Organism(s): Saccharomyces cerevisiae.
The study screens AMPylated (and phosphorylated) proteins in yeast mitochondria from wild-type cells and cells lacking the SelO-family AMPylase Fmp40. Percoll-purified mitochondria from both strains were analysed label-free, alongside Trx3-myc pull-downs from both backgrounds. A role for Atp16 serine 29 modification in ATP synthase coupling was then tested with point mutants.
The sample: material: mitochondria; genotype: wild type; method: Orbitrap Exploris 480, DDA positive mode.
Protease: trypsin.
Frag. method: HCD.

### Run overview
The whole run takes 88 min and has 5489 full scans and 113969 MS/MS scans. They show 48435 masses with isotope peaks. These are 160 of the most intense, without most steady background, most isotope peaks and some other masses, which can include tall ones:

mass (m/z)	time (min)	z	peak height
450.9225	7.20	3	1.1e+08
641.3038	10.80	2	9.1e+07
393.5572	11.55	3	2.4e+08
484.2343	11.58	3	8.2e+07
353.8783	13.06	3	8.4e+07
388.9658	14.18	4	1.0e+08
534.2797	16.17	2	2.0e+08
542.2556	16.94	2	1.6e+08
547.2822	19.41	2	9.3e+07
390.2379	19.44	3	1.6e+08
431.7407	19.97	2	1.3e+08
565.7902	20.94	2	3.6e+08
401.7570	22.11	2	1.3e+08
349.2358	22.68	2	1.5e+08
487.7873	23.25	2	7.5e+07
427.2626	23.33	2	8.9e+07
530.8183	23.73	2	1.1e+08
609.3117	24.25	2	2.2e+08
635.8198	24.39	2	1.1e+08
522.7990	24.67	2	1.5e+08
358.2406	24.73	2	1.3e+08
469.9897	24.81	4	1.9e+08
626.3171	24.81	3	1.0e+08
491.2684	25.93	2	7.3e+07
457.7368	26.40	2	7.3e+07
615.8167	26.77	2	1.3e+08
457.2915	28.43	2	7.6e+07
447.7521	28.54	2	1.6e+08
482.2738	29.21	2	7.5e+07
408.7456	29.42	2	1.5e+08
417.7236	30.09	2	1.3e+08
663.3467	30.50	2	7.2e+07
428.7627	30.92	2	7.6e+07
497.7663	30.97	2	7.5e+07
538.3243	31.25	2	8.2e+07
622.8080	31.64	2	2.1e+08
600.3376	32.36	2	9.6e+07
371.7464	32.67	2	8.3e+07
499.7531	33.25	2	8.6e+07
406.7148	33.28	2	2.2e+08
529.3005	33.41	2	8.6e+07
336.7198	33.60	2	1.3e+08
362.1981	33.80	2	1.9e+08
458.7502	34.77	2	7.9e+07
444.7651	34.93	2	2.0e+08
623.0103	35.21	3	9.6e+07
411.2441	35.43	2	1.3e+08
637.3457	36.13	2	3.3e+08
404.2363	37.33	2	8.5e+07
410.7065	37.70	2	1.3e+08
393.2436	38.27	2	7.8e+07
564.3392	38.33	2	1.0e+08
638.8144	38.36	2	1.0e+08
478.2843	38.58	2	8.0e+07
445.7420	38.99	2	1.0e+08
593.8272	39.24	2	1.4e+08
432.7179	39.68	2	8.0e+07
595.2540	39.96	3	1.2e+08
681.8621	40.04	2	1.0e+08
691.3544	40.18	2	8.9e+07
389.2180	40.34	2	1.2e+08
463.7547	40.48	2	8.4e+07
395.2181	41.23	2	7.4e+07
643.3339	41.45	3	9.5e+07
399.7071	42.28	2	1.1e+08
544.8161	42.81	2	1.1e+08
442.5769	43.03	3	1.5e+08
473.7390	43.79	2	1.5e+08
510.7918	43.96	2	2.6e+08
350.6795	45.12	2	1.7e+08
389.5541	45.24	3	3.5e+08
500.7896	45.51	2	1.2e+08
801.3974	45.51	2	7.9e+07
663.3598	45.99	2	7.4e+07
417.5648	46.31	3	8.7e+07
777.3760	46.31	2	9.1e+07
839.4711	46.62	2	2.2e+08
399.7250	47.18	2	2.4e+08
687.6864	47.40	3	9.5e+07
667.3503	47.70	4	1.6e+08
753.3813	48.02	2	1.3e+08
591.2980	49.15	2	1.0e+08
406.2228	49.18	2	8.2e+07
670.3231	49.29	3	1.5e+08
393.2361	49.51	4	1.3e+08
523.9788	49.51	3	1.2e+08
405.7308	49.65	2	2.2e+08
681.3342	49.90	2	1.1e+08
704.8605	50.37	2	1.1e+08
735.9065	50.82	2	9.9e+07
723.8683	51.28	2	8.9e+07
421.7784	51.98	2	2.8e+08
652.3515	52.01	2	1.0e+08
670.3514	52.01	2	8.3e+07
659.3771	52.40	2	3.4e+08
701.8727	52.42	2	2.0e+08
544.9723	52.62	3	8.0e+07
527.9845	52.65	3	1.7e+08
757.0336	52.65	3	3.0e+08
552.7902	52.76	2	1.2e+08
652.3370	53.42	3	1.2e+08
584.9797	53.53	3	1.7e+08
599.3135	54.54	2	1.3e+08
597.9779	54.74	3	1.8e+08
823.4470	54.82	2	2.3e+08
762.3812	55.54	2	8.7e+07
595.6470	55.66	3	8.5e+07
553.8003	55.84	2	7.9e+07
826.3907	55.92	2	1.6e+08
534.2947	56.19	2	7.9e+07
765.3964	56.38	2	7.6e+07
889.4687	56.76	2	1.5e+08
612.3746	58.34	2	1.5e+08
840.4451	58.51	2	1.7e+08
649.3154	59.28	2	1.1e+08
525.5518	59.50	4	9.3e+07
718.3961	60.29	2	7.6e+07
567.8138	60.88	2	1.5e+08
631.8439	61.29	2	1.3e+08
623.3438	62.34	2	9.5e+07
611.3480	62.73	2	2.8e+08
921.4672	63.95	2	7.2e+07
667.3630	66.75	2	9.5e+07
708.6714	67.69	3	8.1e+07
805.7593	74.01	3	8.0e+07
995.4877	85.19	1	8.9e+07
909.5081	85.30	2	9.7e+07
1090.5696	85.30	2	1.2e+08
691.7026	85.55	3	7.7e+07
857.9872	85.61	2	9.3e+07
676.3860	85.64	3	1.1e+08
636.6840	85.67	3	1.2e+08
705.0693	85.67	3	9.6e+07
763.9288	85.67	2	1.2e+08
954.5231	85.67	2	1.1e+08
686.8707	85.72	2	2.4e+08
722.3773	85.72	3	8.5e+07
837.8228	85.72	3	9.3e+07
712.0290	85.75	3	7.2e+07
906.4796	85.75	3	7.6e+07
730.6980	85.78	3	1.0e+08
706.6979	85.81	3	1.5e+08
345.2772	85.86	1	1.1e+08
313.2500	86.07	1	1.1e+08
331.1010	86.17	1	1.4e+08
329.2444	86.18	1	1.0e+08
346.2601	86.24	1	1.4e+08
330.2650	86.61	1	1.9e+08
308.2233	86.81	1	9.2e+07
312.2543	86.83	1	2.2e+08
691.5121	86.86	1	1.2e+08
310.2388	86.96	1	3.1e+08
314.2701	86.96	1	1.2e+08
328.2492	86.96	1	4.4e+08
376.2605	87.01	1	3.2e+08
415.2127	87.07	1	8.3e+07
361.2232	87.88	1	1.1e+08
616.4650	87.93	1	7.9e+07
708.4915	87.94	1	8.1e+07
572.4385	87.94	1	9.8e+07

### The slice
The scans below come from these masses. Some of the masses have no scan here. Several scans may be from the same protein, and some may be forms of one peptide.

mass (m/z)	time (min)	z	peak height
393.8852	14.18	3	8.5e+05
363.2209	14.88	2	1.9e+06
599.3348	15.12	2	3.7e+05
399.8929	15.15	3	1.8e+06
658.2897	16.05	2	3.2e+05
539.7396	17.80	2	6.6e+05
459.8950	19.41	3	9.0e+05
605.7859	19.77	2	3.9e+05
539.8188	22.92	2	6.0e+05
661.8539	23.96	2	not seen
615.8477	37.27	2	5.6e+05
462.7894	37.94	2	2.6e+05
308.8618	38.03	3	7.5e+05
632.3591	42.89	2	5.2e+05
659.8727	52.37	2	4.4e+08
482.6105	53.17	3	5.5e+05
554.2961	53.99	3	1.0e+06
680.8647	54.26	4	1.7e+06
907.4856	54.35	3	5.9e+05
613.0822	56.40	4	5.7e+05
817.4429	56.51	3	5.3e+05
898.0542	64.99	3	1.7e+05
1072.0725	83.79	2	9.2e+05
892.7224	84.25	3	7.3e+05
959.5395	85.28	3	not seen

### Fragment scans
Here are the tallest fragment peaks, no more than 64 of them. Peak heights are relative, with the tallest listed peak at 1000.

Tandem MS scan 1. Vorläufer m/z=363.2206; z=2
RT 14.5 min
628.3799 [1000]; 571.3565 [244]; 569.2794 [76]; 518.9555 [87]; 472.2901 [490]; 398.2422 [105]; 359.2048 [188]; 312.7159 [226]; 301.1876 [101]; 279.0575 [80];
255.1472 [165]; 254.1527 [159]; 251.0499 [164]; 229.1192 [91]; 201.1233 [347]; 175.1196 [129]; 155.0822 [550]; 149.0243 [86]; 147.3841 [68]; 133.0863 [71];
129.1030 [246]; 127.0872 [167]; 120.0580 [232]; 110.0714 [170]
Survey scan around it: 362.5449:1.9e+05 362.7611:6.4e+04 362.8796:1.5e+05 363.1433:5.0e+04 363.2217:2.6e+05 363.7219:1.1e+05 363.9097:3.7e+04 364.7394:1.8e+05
Rank 1: PGVLSPR, very strong, 99%
From: Holocytochrome-c synthase (CYC3, P06182)
Annotation:
127.0872 a2
155.0822 b2
175.1196 y1
201.1233 internal LS
254.1527 b3
255.1472 y2-NH3
359.2048 y3
472.2901 y4
571.3565 y5
628.3799 y6

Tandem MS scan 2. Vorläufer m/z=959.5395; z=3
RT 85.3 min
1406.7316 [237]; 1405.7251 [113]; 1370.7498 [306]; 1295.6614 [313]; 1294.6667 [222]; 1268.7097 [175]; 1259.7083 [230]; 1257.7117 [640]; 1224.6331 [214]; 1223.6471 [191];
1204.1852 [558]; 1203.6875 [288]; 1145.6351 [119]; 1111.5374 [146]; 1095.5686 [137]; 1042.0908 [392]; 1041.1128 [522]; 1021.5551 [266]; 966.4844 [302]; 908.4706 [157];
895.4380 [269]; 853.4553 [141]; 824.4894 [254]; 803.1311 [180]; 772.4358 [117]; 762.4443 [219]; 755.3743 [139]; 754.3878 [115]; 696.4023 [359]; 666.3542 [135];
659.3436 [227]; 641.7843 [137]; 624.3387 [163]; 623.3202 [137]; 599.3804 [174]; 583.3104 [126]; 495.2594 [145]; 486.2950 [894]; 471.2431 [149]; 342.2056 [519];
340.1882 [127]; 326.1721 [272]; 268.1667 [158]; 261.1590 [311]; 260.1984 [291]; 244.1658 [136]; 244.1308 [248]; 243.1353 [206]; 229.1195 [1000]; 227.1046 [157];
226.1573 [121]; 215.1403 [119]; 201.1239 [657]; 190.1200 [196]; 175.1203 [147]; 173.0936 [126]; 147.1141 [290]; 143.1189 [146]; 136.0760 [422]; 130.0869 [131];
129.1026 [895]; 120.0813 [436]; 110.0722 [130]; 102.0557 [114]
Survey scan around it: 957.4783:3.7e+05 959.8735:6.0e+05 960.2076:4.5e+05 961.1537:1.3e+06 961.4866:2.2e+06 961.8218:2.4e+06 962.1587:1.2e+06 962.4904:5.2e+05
Rank 1: DLIEPLDPKDIEIKPDGLIYLPEIK, strong, 90%
From: Mitochondrial genome maintenance protein MGM101 (MGM101, P32787)
Annotation:
102.0557 imm(E)
129.1026 y1-H2O
130.0869 y1-NH3
136.0760 imm(Y)
147.1141 y1
201.1239 a2
229.1195 b2
260.1984 y2
326.1721 internal PLD
340.1882 internal IEP
342.2056 b3
471.2431 b4
486.2950 y4
583.3104 internal PKDIE
599.3804 y5
659.3436 internal PDGLIY
666.3542 internal PLDPKD
762.4443 y6
1021.5551 b9
1041.1128 y18^2+
1203.6875 y21^2+
1204.1852 y21^2+ isotope
1257.7117 y11
1259.7083 y22-NH3^2+

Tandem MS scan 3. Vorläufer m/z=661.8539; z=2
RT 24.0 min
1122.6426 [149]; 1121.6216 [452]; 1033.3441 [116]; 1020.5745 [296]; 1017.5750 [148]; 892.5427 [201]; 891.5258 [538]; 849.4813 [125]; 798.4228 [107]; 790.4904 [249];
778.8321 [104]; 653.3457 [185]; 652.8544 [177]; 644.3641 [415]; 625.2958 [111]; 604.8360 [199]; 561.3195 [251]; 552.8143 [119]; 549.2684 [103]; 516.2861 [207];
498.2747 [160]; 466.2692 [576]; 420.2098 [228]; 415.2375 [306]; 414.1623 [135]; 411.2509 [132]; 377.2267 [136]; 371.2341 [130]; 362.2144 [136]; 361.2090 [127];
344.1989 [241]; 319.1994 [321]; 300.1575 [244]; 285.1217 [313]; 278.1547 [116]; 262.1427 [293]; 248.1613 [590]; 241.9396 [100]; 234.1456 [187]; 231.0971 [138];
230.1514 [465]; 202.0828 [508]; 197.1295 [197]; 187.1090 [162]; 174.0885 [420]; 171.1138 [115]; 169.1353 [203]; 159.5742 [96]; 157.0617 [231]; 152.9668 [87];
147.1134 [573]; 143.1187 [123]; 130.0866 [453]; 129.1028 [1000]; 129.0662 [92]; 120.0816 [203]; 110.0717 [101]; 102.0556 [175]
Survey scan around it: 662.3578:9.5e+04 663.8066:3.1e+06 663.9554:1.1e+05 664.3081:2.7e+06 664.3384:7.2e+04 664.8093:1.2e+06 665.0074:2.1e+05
Rank 1: NSTETKPVFATK, very strong, 99%
From: Mitochondrial genome maintenance protein MGM101 (MGM101, P32787)
Annotation:
102.0556 imm(E)
120.0816 imm(F)
129.1028 y1-H2O
130.0866 y1-NH3
147.1134 y1
169.1353 internal PV-CO
174.0885 a2
197.1295 internal PV
202.0828 b2
230.1514 y2-H2O
231.0971 internal TE
248.1613 y2
285.1217 b3-H2O
319.1994 y3
344.1989 internal PVF
414.1623 b4-H2O
415.2375 internal PVFA
466.2692 y4
516.2861 internal PVFAT
561.3195 y10^2+
604.8360 y11^2+
652.8544 prec-H2O^2+
653.3457 prec-NH3^2+
790.4904 y7
891.5258 y8
1020.5745 y9
1121.6216 y10

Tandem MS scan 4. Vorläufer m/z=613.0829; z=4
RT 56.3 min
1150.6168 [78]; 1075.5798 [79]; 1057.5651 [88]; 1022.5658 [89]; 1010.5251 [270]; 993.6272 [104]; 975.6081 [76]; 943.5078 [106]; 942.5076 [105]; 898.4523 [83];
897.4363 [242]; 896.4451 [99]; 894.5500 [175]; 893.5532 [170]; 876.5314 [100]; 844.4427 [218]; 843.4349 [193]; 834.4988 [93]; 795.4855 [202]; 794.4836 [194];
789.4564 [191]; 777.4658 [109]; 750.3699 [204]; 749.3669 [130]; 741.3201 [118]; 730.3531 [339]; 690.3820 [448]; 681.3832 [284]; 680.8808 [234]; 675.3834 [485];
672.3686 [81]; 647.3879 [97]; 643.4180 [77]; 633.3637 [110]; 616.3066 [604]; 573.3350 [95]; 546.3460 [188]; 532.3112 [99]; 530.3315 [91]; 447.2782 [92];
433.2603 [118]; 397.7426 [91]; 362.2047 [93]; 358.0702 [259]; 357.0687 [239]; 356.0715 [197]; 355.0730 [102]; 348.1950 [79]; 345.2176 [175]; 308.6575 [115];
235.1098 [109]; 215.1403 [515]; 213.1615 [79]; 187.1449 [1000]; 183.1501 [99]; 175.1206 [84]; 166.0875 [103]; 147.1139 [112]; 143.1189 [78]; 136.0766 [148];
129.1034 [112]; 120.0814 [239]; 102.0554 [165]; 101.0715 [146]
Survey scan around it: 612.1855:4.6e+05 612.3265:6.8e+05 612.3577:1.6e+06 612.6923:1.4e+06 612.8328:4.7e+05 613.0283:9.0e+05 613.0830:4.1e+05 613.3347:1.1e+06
Rank 1: RLYLELN(deam)GEPLQDYTLGKPTK, moderate, 65%
From: Mitochondrial hydrolase YKR070W (YKR070W, P36151), if the peptide is right
Annotation:
101.0715 imm(Q)
102.0554 imm(E)
129.1034 y1-H2O
136.0766 imm(Y)
147.1139 y1
215.1403 y6^3+
345.2176 y3
433.2603 b3
530.3315 y5
546.3460 b4
643.4180 y6
647.3879 a5
672.3686 y12-NH3^2+
675.3834 b5
680.8808 y12^2+
681.3832 y12^2+ isotope
942.5076 b8-H2O
943.5078 b8-NH3
1022.5658 y9
1150.6168 y10

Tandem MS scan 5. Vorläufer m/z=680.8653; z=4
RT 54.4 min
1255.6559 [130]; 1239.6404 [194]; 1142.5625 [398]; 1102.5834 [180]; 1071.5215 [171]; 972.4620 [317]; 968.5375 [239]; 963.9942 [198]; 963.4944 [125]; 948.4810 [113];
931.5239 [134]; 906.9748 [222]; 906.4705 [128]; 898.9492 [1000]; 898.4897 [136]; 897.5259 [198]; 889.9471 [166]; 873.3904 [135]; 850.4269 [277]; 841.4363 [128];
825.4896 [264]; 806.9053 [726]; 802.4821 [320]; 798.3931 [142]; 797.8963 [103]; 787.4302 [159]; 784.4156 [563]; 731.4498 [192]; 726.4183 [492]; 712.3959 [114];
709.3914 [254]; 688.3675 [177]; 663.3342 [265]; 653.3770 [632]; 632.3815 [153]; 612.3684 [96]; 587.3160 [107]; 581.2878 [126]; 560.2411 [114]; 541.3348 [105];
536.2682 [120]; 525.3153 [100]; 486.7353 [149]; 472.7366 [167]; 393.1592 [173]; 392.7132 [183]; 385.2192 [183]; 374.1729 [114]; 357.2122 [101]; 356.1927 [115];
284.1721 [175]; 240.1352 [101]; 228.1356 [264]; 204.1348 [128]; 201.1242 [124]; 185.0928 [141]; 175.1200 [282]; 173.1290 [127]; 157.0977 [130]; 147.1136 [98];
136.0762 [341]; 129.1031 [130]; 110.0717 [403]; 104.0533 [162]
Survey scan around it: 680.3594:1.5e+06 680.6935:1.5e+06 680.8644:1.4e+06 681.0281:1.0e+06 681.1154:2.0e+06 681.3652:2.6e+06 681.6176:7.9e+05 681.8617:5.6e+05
Rank 1: TFFQRLNMNDREVVALMGAHALGK with an M+2 precursor, strong, 85%
From: Cytochrome c peroxidase, mitochondrial (CCP1, P00431)
Annotation:
104.0533 imm(M)
110.0717 imm(H)
129.1031 y1-H2O
147.1136 y1
204.1348 y2
385.2192 internal REV
392.7132 y8^2+
525.3153 y5
653.3770 y7
663.3342 b5-NH3
726.4183 y14^2+
784.4156 y8
906.4705 y17^2+
906.9748 y17^2+ isotope
963.4944 y18^2+
963.9942 y18^2+ isotope
968.5375 y10

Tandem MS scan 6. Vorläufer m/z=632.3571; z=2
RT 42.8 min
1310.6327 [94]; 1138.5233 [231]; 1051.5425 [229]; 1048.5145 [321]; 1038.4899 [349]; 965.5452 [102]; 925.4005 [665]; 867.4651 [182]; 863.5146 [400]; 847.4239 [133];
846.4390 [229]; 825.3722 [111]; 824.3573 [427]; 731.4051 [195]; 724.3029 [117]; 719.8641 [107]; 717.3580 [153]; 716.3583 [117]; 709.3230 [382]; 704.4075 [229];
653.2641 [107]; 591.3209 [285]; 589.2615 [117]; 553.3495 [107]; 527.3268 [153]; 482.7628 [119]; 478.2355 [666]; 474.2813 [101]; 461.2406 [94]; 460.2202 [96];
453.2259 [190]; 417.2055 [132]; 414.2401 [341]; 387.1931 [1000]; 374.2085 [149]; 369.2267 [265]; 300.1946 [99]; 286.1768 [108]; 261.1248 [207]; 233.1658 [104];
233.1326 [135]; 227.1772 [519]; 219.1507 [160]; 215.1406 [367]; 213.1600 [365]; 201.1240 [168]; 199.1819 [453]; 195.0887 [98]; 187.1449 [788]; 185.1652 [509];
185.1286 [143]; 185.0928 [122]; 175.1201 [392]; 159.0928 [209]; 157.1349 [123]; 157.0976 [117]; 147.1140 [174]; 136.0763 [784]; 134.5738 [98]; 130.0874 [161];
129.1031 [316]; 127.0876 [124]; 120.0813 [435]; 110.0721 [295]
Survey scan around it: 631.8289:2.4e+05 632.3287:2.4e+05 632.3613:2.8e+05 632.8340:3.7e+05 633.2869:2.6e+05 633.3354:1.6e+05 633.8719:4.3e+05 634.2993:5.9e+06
Rank 1: IVSPYIIPSM(ox)K, very strong, 99%
From: Cytochrome b mRNA maturase bI2 (BI2, P03873)
Annotation:
129.1031 y1-H2O
130.0874 y1-NH3
136.0763 imm(Y)
147.1140 y1
185.1652 a2
213.1600 b2
300.1946 b3
374.2085 internal PYI
414.2401 y4-CH4SO
460.2202 y4-H2O
461.2406 internal SPYI
478.2355 y4
482.7628 y8^2+
591.3209 y5
704.4075 y6
867.4651 y7
1051.5425 y9

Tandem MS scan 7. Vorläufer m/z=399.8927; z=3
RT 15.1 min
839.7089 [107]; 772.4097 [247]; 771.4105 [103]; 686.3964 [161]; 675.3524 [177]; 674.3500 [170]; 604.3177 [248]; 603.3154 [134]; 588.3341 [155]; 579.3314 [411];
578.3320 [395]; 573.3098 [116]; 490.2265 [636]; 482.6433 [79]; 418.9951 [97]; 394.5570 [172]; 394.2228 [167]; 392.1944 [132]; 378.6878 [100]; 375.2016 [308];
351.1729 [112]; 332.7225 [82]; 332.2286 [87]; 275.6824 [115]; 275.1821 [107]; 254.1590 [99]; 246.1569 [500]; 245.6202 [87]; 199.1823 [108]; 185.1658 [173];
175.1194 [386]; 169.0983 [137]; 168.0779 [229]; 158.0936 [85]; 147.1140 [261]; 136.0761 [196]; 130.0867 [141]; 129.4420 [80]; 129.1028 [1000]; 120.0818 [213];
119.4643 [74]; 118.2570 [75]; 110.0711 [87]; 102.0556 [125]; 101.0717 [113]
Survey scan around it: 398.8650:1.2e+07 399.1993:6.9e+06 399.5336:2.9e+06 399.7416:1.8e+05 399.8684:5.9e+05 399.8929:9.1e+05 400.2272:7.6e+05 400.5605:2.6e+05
Rank 1: QGIKPALDEAR, very strong, 99%
From: Mitochondrial distribution and morphology protein 35 (MDM35, O60200)
Annotation:
101.0717 a1
102.0556 imm(E)
158.0936 a2
168.0779 b2-H2O
175.1194 y1
245.6202 y4^2+
246.1569 y2
375.2016 y3
394.2228 prec-NH3^3+
394.5570 prec-NH3^3+ isotope
490.2265 y4
578.3320 b6-NH3
603.3154 y5
674.3500 y6
771.4105 y7

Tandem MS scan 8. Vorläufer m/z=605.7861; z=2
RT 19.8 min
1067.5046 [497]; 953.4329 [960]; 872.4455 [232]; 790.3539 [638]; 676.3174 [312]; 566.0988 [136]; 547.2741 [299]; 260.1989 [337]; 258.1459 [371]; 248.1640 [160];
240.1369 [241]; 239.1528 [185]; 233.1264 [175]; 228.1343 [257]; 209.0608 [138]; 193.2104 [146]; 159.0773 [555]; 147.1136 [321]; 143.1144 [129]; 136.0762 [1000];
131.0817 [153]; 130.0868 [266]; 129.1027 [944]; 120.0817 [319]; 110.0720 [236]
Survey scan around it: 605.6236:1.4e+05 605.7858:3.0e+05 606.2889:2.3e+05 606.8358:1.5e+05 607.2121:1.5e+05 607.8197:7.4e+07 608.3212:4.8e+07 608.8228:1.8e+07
Rank 1: TGVYNEGDDLK, very strong, 99%
From: Mitochondrial hydrolase YKR070W (YKR070W, P36151)
Annotation:
129.1027 y1-H2O
130.0868 y1-NH3
131.0817 a2
136.0762 imm(Y)
147.1136 y1
159.0773 b2
240.1369 b3-H2O
258.1459 b3
260.1989 y2
547.2741 y5
676.3174 y6
790.3539 y7
953.4329 y8

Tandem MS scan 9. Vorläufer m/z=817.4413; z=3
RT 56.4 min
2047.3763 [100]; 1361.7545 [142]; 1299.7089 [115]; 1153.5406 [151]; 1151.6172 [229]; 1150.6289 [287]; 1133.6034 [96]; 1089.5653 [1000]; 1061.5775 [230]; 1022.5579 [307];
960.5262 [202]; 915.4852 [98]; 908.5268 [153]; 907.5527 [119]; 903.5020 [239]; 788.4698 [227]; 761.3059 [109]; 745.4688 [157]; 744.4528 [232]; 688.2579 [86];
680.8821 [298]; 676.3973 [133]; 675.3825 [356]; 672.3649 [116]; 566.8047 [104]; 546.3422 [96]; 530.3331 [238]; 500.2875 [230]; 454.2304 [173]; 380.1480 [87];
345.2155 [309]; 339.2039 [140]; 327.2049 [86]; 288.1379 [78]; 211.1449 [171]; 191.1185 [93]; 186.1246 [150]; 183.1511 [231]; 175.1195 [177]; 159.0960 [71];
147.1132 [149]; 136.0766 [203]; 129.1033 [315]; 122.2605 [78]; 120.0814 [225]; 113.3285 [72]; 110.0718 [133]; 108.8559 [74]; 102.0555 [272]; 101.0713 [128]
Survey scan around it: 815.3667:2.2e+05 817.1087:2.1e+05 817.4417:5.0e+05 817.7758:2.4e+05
Rank 1: RLYLELN(deam)GEPLQDYTLGKPTK with an M+1 precursor, strong, 90%
From: Mitochondrial hydrolase YKR070W (YKR070W, P36151)
Annotation:
101.0713 imm(Q)
102.0555 imm(E)
129.1033 y1-H2O
136.0766 imm(Y)
147.1132 y1
183.1511 internal PL-CO
186.1246 internal GK
211.1449 internal PL
327.2049 y3-H2O
339.2039 internal PLQ
345.2155 y3
380.1480 internal DYT
454.2304 internal PLQD
530.3331 y5
546.3422 b4
566.8047 y10-H2O^2+
672.3649 y12-NH3^2+
675.3825 b5
680.8821 y12^2+
788.4698 b6
903.5020 b7
960.5262 b8
1022.5579 y9
1089.5653 b9
1133.6034 y10-NH3
1150.6289 y10
1299.7089 b11

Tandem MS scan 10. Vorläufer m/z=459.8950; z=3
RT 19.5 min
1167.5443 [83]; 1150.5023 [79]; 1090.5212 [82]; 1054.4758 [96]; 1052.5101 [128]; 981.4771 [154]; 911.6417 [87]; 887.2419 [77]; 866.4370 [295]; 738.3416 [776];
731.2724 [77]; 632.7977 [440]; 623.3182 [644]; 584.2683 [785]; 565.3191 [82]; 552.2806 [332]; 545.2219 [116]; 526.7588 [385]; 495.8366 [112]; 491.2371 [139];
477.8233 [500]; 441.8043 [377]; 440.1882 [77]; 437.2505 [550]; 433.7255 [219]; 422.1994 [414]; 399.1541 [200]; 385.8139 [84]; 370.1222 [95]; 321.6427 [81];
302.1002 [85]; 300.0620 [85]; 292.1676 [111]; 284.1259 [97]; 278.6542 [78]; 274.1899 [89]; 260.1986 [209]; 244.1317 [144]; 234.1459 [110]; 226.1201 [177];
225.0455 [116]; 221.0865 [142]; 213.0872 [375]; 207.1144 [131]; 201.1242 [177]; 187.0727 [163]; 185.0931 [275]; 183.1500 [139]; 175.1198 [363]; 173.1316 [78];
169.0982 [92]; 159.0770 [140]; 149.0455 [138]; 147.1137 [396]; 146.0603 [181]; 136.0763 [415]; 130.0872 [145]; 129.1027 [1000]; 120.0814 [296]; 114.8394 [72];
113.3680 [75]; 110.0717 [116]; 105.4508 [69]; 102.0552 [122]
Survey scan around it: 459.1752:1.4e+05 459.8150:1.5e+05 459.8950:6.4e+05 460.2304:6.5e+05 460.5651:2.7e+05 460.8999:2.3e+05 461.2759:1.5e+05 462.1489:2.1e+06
Rank 1: LPDADKDADYVR, very strong, 99%
From: Cytochrome c peroxidase, mitochondrial (CCP1, P00431)
Annotation:
136.0763 imm(Y)
159.0770 internal DA-CO
175.1198 y1
183.1500 a2
185.0931 internal PD-CO
187.0727 internal DA
213.0872 internal PD
244.1317 internal DK
274.1899 y2
284.1259 internal PDA
302.1002 internal DAD
399.1541 internal PDAD
422.1994 y11^3+
433.7255 y7^2+
437.2505 y3
491.2371 y8^2+
526.7588 y9^2+
552.2806 y4
584.2683 y10^2+
623.3182 y5
632.7977 y11^2+
738.3416 y6
866.4370 y7
981.4771 y8
1052.5101 y9
1150.5023 y10-NH3
1167.5443 y10

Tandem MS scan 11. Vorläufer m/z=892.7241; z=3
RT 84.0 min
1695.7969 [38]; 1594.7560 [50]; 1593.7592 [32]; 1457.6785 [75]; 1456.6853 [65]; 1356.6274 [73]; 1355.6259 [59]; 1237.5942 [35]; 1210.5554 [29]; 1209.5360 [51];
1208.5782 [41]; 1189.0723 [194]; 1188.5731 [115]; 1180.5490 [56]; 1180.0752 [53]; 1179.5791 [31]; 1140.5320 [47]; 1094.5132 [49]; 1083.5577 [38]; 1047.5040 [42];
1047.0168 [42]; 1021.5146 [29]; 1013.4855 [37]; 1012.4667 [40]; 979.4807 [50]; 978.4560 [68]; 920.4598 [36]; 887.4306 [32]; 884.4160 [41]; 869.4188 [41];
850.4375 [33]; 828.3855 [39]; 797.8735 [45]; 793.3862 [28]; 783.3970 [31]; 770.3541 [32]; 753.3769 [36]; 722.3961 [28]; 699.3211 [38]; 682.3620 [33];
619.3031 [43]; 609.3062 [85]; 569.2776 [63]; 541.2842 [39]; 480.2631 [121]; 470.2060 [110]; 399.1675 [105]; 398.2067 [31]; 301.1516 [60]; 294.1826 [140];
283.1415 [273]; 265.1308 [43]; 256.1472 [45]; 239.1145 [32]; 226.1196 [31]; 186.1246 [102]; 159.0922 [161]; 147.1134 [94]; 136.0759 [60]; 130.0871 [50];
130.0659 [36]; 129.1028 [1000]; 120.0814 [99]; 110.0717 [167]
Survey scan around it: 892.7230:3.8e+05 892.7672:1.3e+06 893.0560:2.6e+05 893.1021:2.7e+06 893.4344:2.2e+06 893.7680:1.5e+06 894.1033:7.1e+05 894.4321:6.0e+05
Rank 1: SPDSNEFWEYPSPQQMYNAMVR, weak, 60%
From: Holocytochrome-c synthase (CYC3, P06182), if the peptide is right
Annotation:
120.0814 imm(F)
136.0759 imm(Y)
159.0922 imm(W)
619.3031 y10^2+
753.3769 y6
884.4160 y7
1012.4667 y8
1140.5320 y9
1237.5942 y10
1695.7969 y14-H2O

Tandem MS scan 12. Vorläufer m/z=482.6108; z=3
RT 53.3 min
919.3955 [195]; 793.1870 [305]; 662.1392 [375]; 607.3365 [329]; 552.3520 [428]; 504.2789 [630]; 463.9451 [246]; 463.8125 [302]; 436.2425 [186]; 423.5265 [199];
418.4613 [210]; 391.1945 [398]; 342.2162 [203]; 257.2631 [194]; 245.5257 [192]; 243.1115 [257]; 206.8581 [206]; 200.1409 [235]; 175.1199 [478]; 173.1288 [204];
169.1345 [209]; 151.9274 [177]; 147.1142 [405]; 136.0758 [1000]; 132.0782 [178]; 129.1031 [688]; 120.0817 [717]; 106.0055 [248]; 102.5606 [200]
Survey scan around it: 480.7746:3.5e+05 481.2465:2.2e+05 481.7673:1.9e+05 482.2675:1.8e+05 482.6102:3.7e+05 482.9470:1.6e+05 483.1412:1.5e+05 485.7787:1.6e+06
Rank 1: KNPLVYNLLTDR, strong, 90%
From: Amino-acid acetyltransferase, mitochondrial (ARG2, P40360)
Annotation:
136.0758 imm(Y)
175.1199 y1
391.1945 y3
504.2789 y4
552.3520 b5

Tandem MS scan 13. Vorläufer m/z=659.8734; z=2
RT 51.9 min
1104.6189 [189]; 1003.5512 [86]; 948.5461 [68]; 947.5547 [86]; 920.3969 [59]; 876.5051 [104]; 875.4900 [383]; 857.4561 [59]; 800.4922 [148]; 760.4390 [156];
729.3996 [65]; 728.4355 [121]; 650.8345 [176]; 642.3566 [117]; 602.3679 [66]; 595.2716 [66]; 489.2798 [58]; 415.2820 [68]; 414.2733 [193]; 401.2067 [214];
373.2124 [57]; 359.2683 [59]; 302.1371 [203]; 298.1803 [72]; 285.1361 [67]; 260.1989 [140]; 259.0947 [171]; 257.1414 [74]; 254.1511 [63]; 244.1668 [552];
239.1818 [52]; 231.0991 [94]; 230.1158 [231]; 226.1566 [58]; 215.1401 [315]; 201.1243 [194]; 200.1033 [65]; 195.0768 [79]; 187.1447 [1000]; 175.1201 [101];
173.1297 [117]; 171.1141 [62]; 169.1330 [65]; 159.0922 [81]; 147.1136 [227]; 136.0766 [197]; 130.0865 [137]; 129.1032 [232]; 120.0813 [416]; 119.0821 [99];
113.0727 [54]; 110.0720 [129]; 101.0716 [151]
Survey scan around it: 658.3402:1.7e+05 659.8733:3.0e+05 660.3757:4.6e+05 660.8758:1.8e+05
Rank 1: TLTQFNSIGLPK, very strong, 99%
From: Amino-acid acetyltransferase, mitochondrial (ARG2, P40360)
Annotation:
101.0716 imm(Q)
120.0813 imm(F)
129.1032 y1-H2O
130.0865 y1-NH3
147.1136 y1
171.1141 internal IG
173.1297 internal SI-CO
187.1447 a2
201.1243 internal SI
215.1401 b2
226.1566 y2-H2O
230.1158 internal TQ
244.1668 y2
298.1803 b3-H2O
414.2733 y4
728.4355 y7
1104.6189 y10

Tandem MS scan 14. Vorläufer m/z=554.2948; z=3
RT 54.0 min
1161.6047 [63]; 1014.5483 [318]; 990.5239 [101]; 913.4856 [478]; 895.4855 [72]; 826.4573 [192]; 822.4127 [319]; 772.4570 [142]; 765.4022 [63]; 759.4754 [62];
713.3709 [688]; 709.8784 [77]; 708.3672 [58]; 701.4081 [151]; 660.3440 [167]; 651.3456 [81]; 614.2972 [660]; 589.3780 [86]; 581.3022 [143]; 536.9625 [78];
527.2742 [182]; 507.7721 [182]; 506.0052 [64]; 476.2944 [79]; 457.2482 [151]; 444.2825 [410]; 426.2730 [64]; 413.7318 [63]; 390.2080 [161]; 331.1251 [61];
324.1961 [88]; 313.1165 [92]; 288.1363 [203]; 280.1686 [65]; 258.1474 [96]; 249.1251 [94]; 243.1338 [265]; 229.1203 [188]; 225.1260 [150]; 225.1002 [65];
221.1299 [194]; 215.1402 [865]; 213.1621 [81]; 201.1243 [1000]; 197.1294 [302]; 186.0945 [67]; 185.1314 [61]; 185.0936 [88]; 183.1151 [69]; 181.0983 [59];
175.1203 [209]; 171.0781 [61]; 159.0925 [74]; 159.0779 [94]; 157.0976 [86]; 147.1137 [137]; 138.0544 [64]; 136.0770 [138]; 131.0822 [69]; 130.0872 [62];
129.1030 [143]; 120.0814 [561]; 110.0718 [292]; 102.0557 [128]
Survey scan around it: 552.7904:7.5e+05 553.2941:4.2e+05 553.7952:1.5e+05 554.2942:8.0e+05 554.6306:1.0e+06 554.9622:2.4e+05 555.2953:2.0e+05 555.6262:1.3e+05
Rank 1: ELVGTFTSLVSHSQR, very strong, 99%
From: Required for respiratory growth protein 7, mitochondrial (RRG7, Q08774)
Annotation:
102.0557 a1
110.0718 imm(H)
120.0814 imm(F)
129.1030 internal VG-CO
131.0822 internal GT-CO
157.0976 internal VG
159.0779 internal GT
175.1203 y1
183.1151 internal SL-H2O
201.1243 internal SL
213.1621 internal LV
215.1402 a2
221.1299 internal TF-CO
225.1002 internal SH
225.1260 b2-H2O
243.1338 b2
249.1251 internal TF
258.1474 internal VGT
324.1961 b3-H2O
390.2080 y3
413.7318 y7^2+
457.2482 y8^2+
507.7721 y9^2+
527.2742 y4
581.3022 y10^2+
614.2972 y5
651.3456 y12-H2O^2+
660.3440 y12^2+
709.8784 y13^2+
713.3709 y6
826.4573 y7
895.4855 y8-H2O
913.4856 y8
1014.5483 y9
1161.6047 y10

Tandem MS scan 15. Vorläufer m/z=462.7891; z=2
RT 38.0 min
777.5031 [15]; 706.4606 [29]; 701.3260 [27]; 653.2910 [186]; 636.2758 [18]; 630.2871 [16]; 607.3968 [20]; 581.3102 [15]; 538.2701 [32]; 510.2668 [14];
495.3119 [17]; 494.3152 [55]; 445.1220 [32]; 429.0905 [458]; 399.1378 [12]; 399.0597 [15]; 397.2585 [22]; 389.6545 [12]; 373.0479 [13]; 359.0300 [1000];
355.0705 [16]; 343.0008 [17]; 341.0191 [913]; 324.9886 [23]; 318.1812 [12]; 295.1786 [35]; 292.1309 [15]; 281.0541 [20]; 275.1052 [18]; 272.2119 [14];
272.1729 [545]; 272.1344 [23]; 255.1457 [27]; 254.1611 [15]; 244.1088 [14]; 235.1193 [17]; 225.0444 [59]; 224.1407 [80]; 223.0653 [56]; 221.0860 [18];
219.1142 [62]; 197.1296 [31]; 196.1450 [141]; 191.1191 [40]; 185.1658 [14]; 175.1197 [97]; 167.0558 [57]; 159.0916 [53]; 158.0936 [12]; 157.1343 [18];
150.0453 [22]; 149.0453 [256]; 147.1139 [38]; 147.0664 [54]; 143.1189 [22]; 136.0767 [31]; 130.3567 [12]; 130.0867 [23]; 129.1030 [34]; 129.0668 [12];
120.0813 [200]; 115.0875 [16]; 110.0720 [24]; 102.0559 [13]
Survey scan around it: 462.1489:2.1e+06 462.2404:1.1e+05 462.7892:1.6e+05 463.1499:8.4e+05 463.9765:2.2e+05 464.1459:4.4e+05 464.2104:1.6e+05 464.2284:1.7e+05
Rank 1: FAVLPHLK, strong, 90%
From: Amino-acid acetyltransferase, mitochondrial (ARG2, P40360)
Annotation:
110.0720 imm(H)
120.0813 imm(F)
129.1030 y1-H2O
130.0867 y1-NH3
147.1139 y1
191.1191 a2
219.1142 b2
318.1812 b3
397.2585 y3
494.3152 y4
607.3968 y5
706.4606 y6
777.5031 y7

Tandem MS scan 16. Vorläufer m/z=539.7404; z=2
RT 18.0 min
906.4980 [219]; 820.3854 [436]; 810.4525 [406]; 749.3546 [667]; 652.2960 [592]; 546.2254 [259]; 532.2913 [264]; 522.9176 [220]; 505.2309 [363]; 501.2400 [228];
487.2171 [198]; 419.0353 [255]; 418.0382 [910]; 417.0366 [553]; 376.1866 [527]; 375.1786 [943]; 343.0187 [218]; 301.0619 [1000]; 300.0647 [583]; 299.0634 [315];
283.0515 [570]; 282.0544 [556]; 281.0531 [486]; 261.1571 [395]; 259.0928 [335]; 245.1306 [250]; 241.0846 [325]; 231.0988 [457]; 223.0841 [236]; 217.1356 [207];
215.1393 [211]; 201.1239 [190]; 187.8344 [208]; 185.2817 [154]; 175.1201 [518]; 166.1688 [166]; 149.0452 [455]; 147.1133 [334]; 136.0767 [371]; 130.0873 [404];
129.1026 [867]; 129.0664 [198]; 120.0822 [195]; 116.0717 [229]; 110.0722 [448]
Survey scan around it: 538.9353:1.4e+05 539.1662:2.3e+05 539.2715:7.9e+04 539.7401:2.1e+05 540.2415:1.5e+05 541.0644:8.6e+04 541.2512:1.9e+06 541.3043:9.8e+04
Rank 1: EEAPFEN(deam)GGK, very strong, 99%
From: Mitochondrial distribution and morphology protein 35 (MDM35, O60200)
Annotation:
120.0822 imm(F)
129.1026 y1-H2O
130.0873 y1-NH3
147.1133 y1
231.0988 a2
241.0846 b2-H2O
259.0928 b2
261.1571 y3
375.1786 y7^2+
376.1866 y4
487.2171 y5-H2O
505.2309 y5
546.2254 internal PFEN(deam)G
652.2960 y6
749.3546 y7
820.3854 y8

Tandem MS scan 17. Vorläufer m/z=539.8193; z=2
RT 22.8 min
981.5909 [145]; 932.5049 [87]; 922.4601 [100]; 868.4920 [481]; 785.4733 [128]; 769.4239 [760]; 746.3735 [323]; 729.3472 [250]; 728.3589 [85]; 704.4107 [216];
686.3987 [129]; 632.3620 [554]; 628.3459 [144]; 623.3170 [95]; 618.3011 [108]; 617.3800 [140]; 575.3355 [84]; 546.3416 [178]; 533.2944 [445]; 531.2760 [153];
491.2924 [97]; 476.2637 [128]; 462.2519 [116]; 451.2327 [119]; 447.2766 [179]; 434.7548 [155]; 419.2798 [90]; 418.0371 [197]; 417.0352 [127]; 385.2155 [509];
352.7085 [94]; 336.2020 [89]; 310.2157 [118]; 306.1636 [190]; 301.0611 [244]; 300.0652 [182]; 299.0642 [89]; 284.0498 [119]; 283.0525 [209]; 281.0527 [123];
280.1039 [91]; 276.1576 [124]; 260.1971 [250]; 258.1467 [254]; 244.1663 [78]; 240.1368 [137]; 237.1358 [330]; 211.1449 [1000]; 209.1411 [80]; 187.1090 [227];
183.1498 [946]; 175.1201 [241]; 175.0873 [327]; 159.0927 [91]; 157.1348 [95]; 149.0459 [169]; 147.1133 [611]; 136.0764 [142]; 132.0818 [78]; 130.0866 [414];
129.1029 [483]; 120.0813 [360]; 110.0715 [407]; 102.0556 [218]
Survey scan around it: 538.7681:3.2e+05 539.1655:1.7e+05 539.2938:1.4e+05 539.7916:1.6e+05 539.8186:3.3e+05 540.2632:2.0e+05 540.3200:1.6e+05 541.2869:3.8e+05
Rank 1: PLVHVASVEK, very strong, 99%
From: Cytochrome c peroxidase, mitochondrial (CCP1, P00431)
Annotation:
102.0556 imm(E)
110.0715 imm(H)
129.1029 y1-H2O
130.0866 y1-NH3
147.1133 y1
183.1498 a2
187.1090 internal SV
209.1411 internal VH-CO
211.1449 b2
237.1358 internal VH
258.1467 y2-H2O
276.1576 y2
310.2157 b3
336.2020 internal VHV
352.7085 b7^2+
385.2155 y7^2+
419.2798 a4
434.7548 y8^2+
447.2766 b4
491.2924 y9^2+
533.2944 y5
546.3416 b5
617.3800 b6
632.3620 y6
686.3987 b7-H2O
704.4107 b7
769.4239 y7
785.4733 b8-H2O
868.4920 y8

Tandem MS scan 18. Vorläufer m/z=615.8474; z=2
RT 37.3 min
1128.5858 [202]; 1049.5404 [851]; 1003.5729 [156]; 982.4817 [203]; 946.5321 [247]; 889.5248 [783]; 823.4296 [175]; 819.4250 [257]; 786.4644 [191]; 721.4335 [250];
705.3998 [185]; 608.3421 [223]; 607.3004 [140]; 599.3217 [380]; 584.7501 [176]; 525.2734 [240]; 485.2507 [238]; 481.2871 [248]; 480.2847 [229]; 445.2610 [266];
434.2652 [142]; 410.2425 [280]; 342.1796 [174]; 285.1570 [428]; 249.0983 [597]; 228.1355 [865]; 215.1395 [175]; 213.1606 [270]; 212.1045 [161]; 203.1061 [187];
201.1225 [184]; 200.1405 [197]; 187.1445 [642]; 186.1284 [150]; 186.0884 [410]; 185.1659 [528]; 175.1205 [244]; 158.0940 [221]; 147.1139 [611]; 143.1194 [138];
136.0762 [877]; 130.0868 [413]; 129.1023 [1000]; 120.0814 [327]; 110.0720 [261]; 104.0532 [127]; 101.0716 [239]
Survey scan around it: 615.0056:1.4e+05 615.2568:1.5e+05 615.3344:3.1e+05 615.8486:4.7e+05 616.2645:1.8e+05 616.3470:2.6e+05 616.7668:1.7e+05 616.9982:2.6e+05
Rank 1: LNNPAIQAYVK, very strong, 99%
From: Required for respiratory growth protein 7, mitochondrial (RRG7, Q08774)
Annotation:
101.0716 imm(Q)
129.1023 y1-H2O
130.0868 y1-NH3
136.0762 imm(Y)
147.1139 y1
200.1405 a2
228.1355 b2
342.1796 b3
410.2425 internal PAIQ
445.2610 y8^2+
480.2847 y4
608.3421 y5
721.4335 y6
889.5248 y8
1003.5729 y9

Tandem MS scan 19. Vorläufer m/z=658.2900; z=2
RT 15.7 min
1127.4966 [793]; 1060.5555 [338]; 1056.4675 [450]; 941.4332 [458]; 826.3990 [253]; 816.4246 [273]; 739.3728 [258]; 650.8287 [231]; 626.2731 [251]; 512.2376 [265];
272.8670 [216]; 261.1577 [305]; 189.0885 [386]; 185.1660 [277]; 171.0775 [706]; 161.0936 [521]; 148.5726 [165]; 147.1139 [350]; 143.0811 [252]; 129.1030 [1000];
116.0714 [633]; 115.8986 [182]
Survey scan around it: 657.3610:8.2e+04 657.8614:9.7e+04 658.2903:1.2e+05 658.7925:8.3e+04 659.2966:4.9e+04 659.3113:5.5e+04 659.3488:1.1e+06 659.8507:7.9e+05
Rank 1: STADDSLNN(deam)SYK, strong, 85%; or STADDSLN(deam)NSYK, very weak, 5%
Too few site-determining ions to place the modification firmly.
From: Mitochondrial genome maintenance protein MGM101 (MGM101, P32787)
Annotation under the best match:
129.1030 y1-H2O
147.1139 y1
161.0936 a2
171.0775 b2-H2O
189.0885 b2
512.2376 y4
626.2731 y5
739.3728 y6
826.3990 y7
941.4332 y8
1056.4675 y9
1127.4966 y10

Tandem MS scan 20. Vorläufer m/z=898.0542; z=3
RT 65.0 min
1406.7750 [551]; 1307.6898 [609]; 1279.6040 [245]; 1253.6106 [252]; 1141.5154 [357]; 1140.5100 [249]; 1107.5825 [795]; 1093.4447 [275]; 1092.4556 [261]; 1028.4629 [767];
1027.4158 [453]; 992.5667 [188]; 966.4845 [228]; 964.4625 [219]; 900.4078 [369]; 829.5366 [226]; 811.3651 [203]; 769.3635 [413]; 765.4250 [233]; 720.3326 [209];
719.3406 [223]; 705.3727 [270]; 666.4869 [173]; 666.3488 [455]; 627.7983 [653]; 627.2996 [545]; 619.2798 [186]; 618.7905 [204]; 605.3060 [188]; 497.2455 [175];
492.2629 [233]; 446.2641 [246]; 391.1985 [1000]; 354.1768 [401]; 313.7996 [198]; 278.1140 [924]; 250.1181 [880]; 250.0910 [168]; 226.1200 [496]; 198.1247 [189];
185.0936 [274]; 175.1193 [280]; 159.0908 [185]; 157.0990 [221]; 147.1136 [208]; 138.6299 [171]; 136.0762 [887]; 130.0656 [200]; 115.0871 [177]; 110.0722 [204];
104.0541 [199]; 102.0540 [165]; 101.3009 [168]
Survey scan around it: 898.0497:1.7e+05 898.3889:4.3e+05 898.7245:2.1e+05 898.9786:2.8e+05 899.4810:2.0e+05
Rank 1: SPDSNEFWEYPSPQQMYNAM(ox)VR, strong, 90%
From: Holocytochrome-c synthase (CYC3, P06182)
Annotation:
102.0540 imm(E)
104.0541 imm(M)
136.0762 imm(Y)
157.0990 a2
159.0908 imm(W)
175.1193 y1
185.0936 b2
354.1768 internal PQQ
492.2629 y4
618.7905 y10-NH3^2+
627.2996 y10^2+
627.7983 y10^2+ isotope
705.3727 y6-CH4SO
719.3406 y12^2+
769.3635 y6
900.4078 y7
1028.4629 y8

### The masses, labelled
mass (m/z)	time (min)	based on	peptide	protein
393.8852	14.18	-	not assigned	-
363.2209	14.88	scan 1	PGVLSPR	CYC3
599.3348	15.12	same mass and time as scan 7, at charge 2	QGIKPALDEAR	MDM35
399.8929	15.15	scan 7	QGIKPALDEAR	MDM35
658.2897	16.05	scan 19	STADDSLNN(deam)SYK (site uncertain)	MGM101
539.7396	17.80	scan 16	EEAPFEN(deam)GGK	MDM35
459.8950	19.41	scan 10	LPDADKDADYVR	CCP1
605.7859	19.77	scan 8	TGVYNEGDDLK	YKR070W
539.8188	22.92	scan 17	PLVHVASVEK	CCP1
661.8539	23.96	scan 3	NSTETKPVFATK	MGM101
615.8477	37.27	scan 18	LNNPAIQAYVK	RRG7
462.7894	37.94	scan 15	FAVLPHLK	ARG2
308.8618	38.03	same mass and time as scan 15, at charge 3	FAVLPHLK	ARG2
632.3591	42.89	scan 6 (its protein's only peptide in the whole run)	IVSPYIIPSM(ox)K	BI2 (rests on one peptide)
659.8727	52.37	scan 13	TLTQFNSIGLPK	ARG2
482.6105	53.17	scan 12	KNPLVYNLLTDR	ARG2
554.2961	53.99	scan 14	ELVGTFTSLVSHSQR	RRG7
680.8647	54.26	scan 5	TFFQRLNMNDREVVALMGAHALGK with an M+2 precursor	CCP1
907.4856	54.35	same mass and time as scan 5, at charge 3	TFFQRLNMNDREVVALMGAHALGK with an M+2 precursor	CCP1
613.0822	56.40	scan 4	RLYLELN(deam)GEPLQDYTLGKPTK (uncertain)	YKR070W, if the peptide is right
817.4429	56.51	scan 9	RLYLELN(deam)GEPLQDYTLGKPTK with an M+1 precursor	YKR070W
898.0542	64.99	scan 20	SPDSNEFWEYPSPQQMYNAM(ox)VR	CYC3
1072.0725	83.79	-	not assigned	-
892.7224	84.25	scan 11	SPDSNEFWEYPSPQQMYNAMVR (uncertain)	CYC3, if the peptide is right
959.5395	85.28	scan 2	DLIEPLDPKDIEIKPDGLIYLPEIK	MGM101

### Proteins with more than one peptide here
- Scans 1 and 20: 2 peptides of Holocytochrome-c synthase (CYC3, P06182). These scans cover residues 85-106 and 163-169 of its 269 residues. Scan 11 may belong here too.
- Scans 2, 3 and 19: 3 peptides of Mitochondrial genome maintenance protein MGM101 (MGM101, P32787). These scans cover residues 42-53, 82-93 and 120-144 of its 269 residues.
- Scans 5, 10 and 17: 3 peptides of Cytochrome c peroxidase, mitochondrial (CCP1, P00431). These scans cover residues 70-79 and 211-246 of its 361 residues.
- Scans 7 and 16: 2 peptides of Mitochondrial distribution and morphology protein 35 (MDM35, O60200). These scans cover residues 60-80 of its 86 residues.
- Scans 8 and 9: 2 peptides of Mitochondrial hydrolase YKR070W (YKR070W, P36151). These scans cover residues 229-249 and 319-329 of its 352 residues. Scan 4 may belong here too.
- Scans 12, 13 and 15: 3 peptides of Amino-acid acetyltransferase, mitochondrial (ARG2, P40360). These scans cover residues 297-308, 374-385 and 464-471 of its 574 residues.
- Scans 14 and 18: 2 peptides of Required for respiratory growth protein 7, mitochondrial (RRG7, Q08774). These scans cover residues 11-21 and 140-154 of its 242 residues.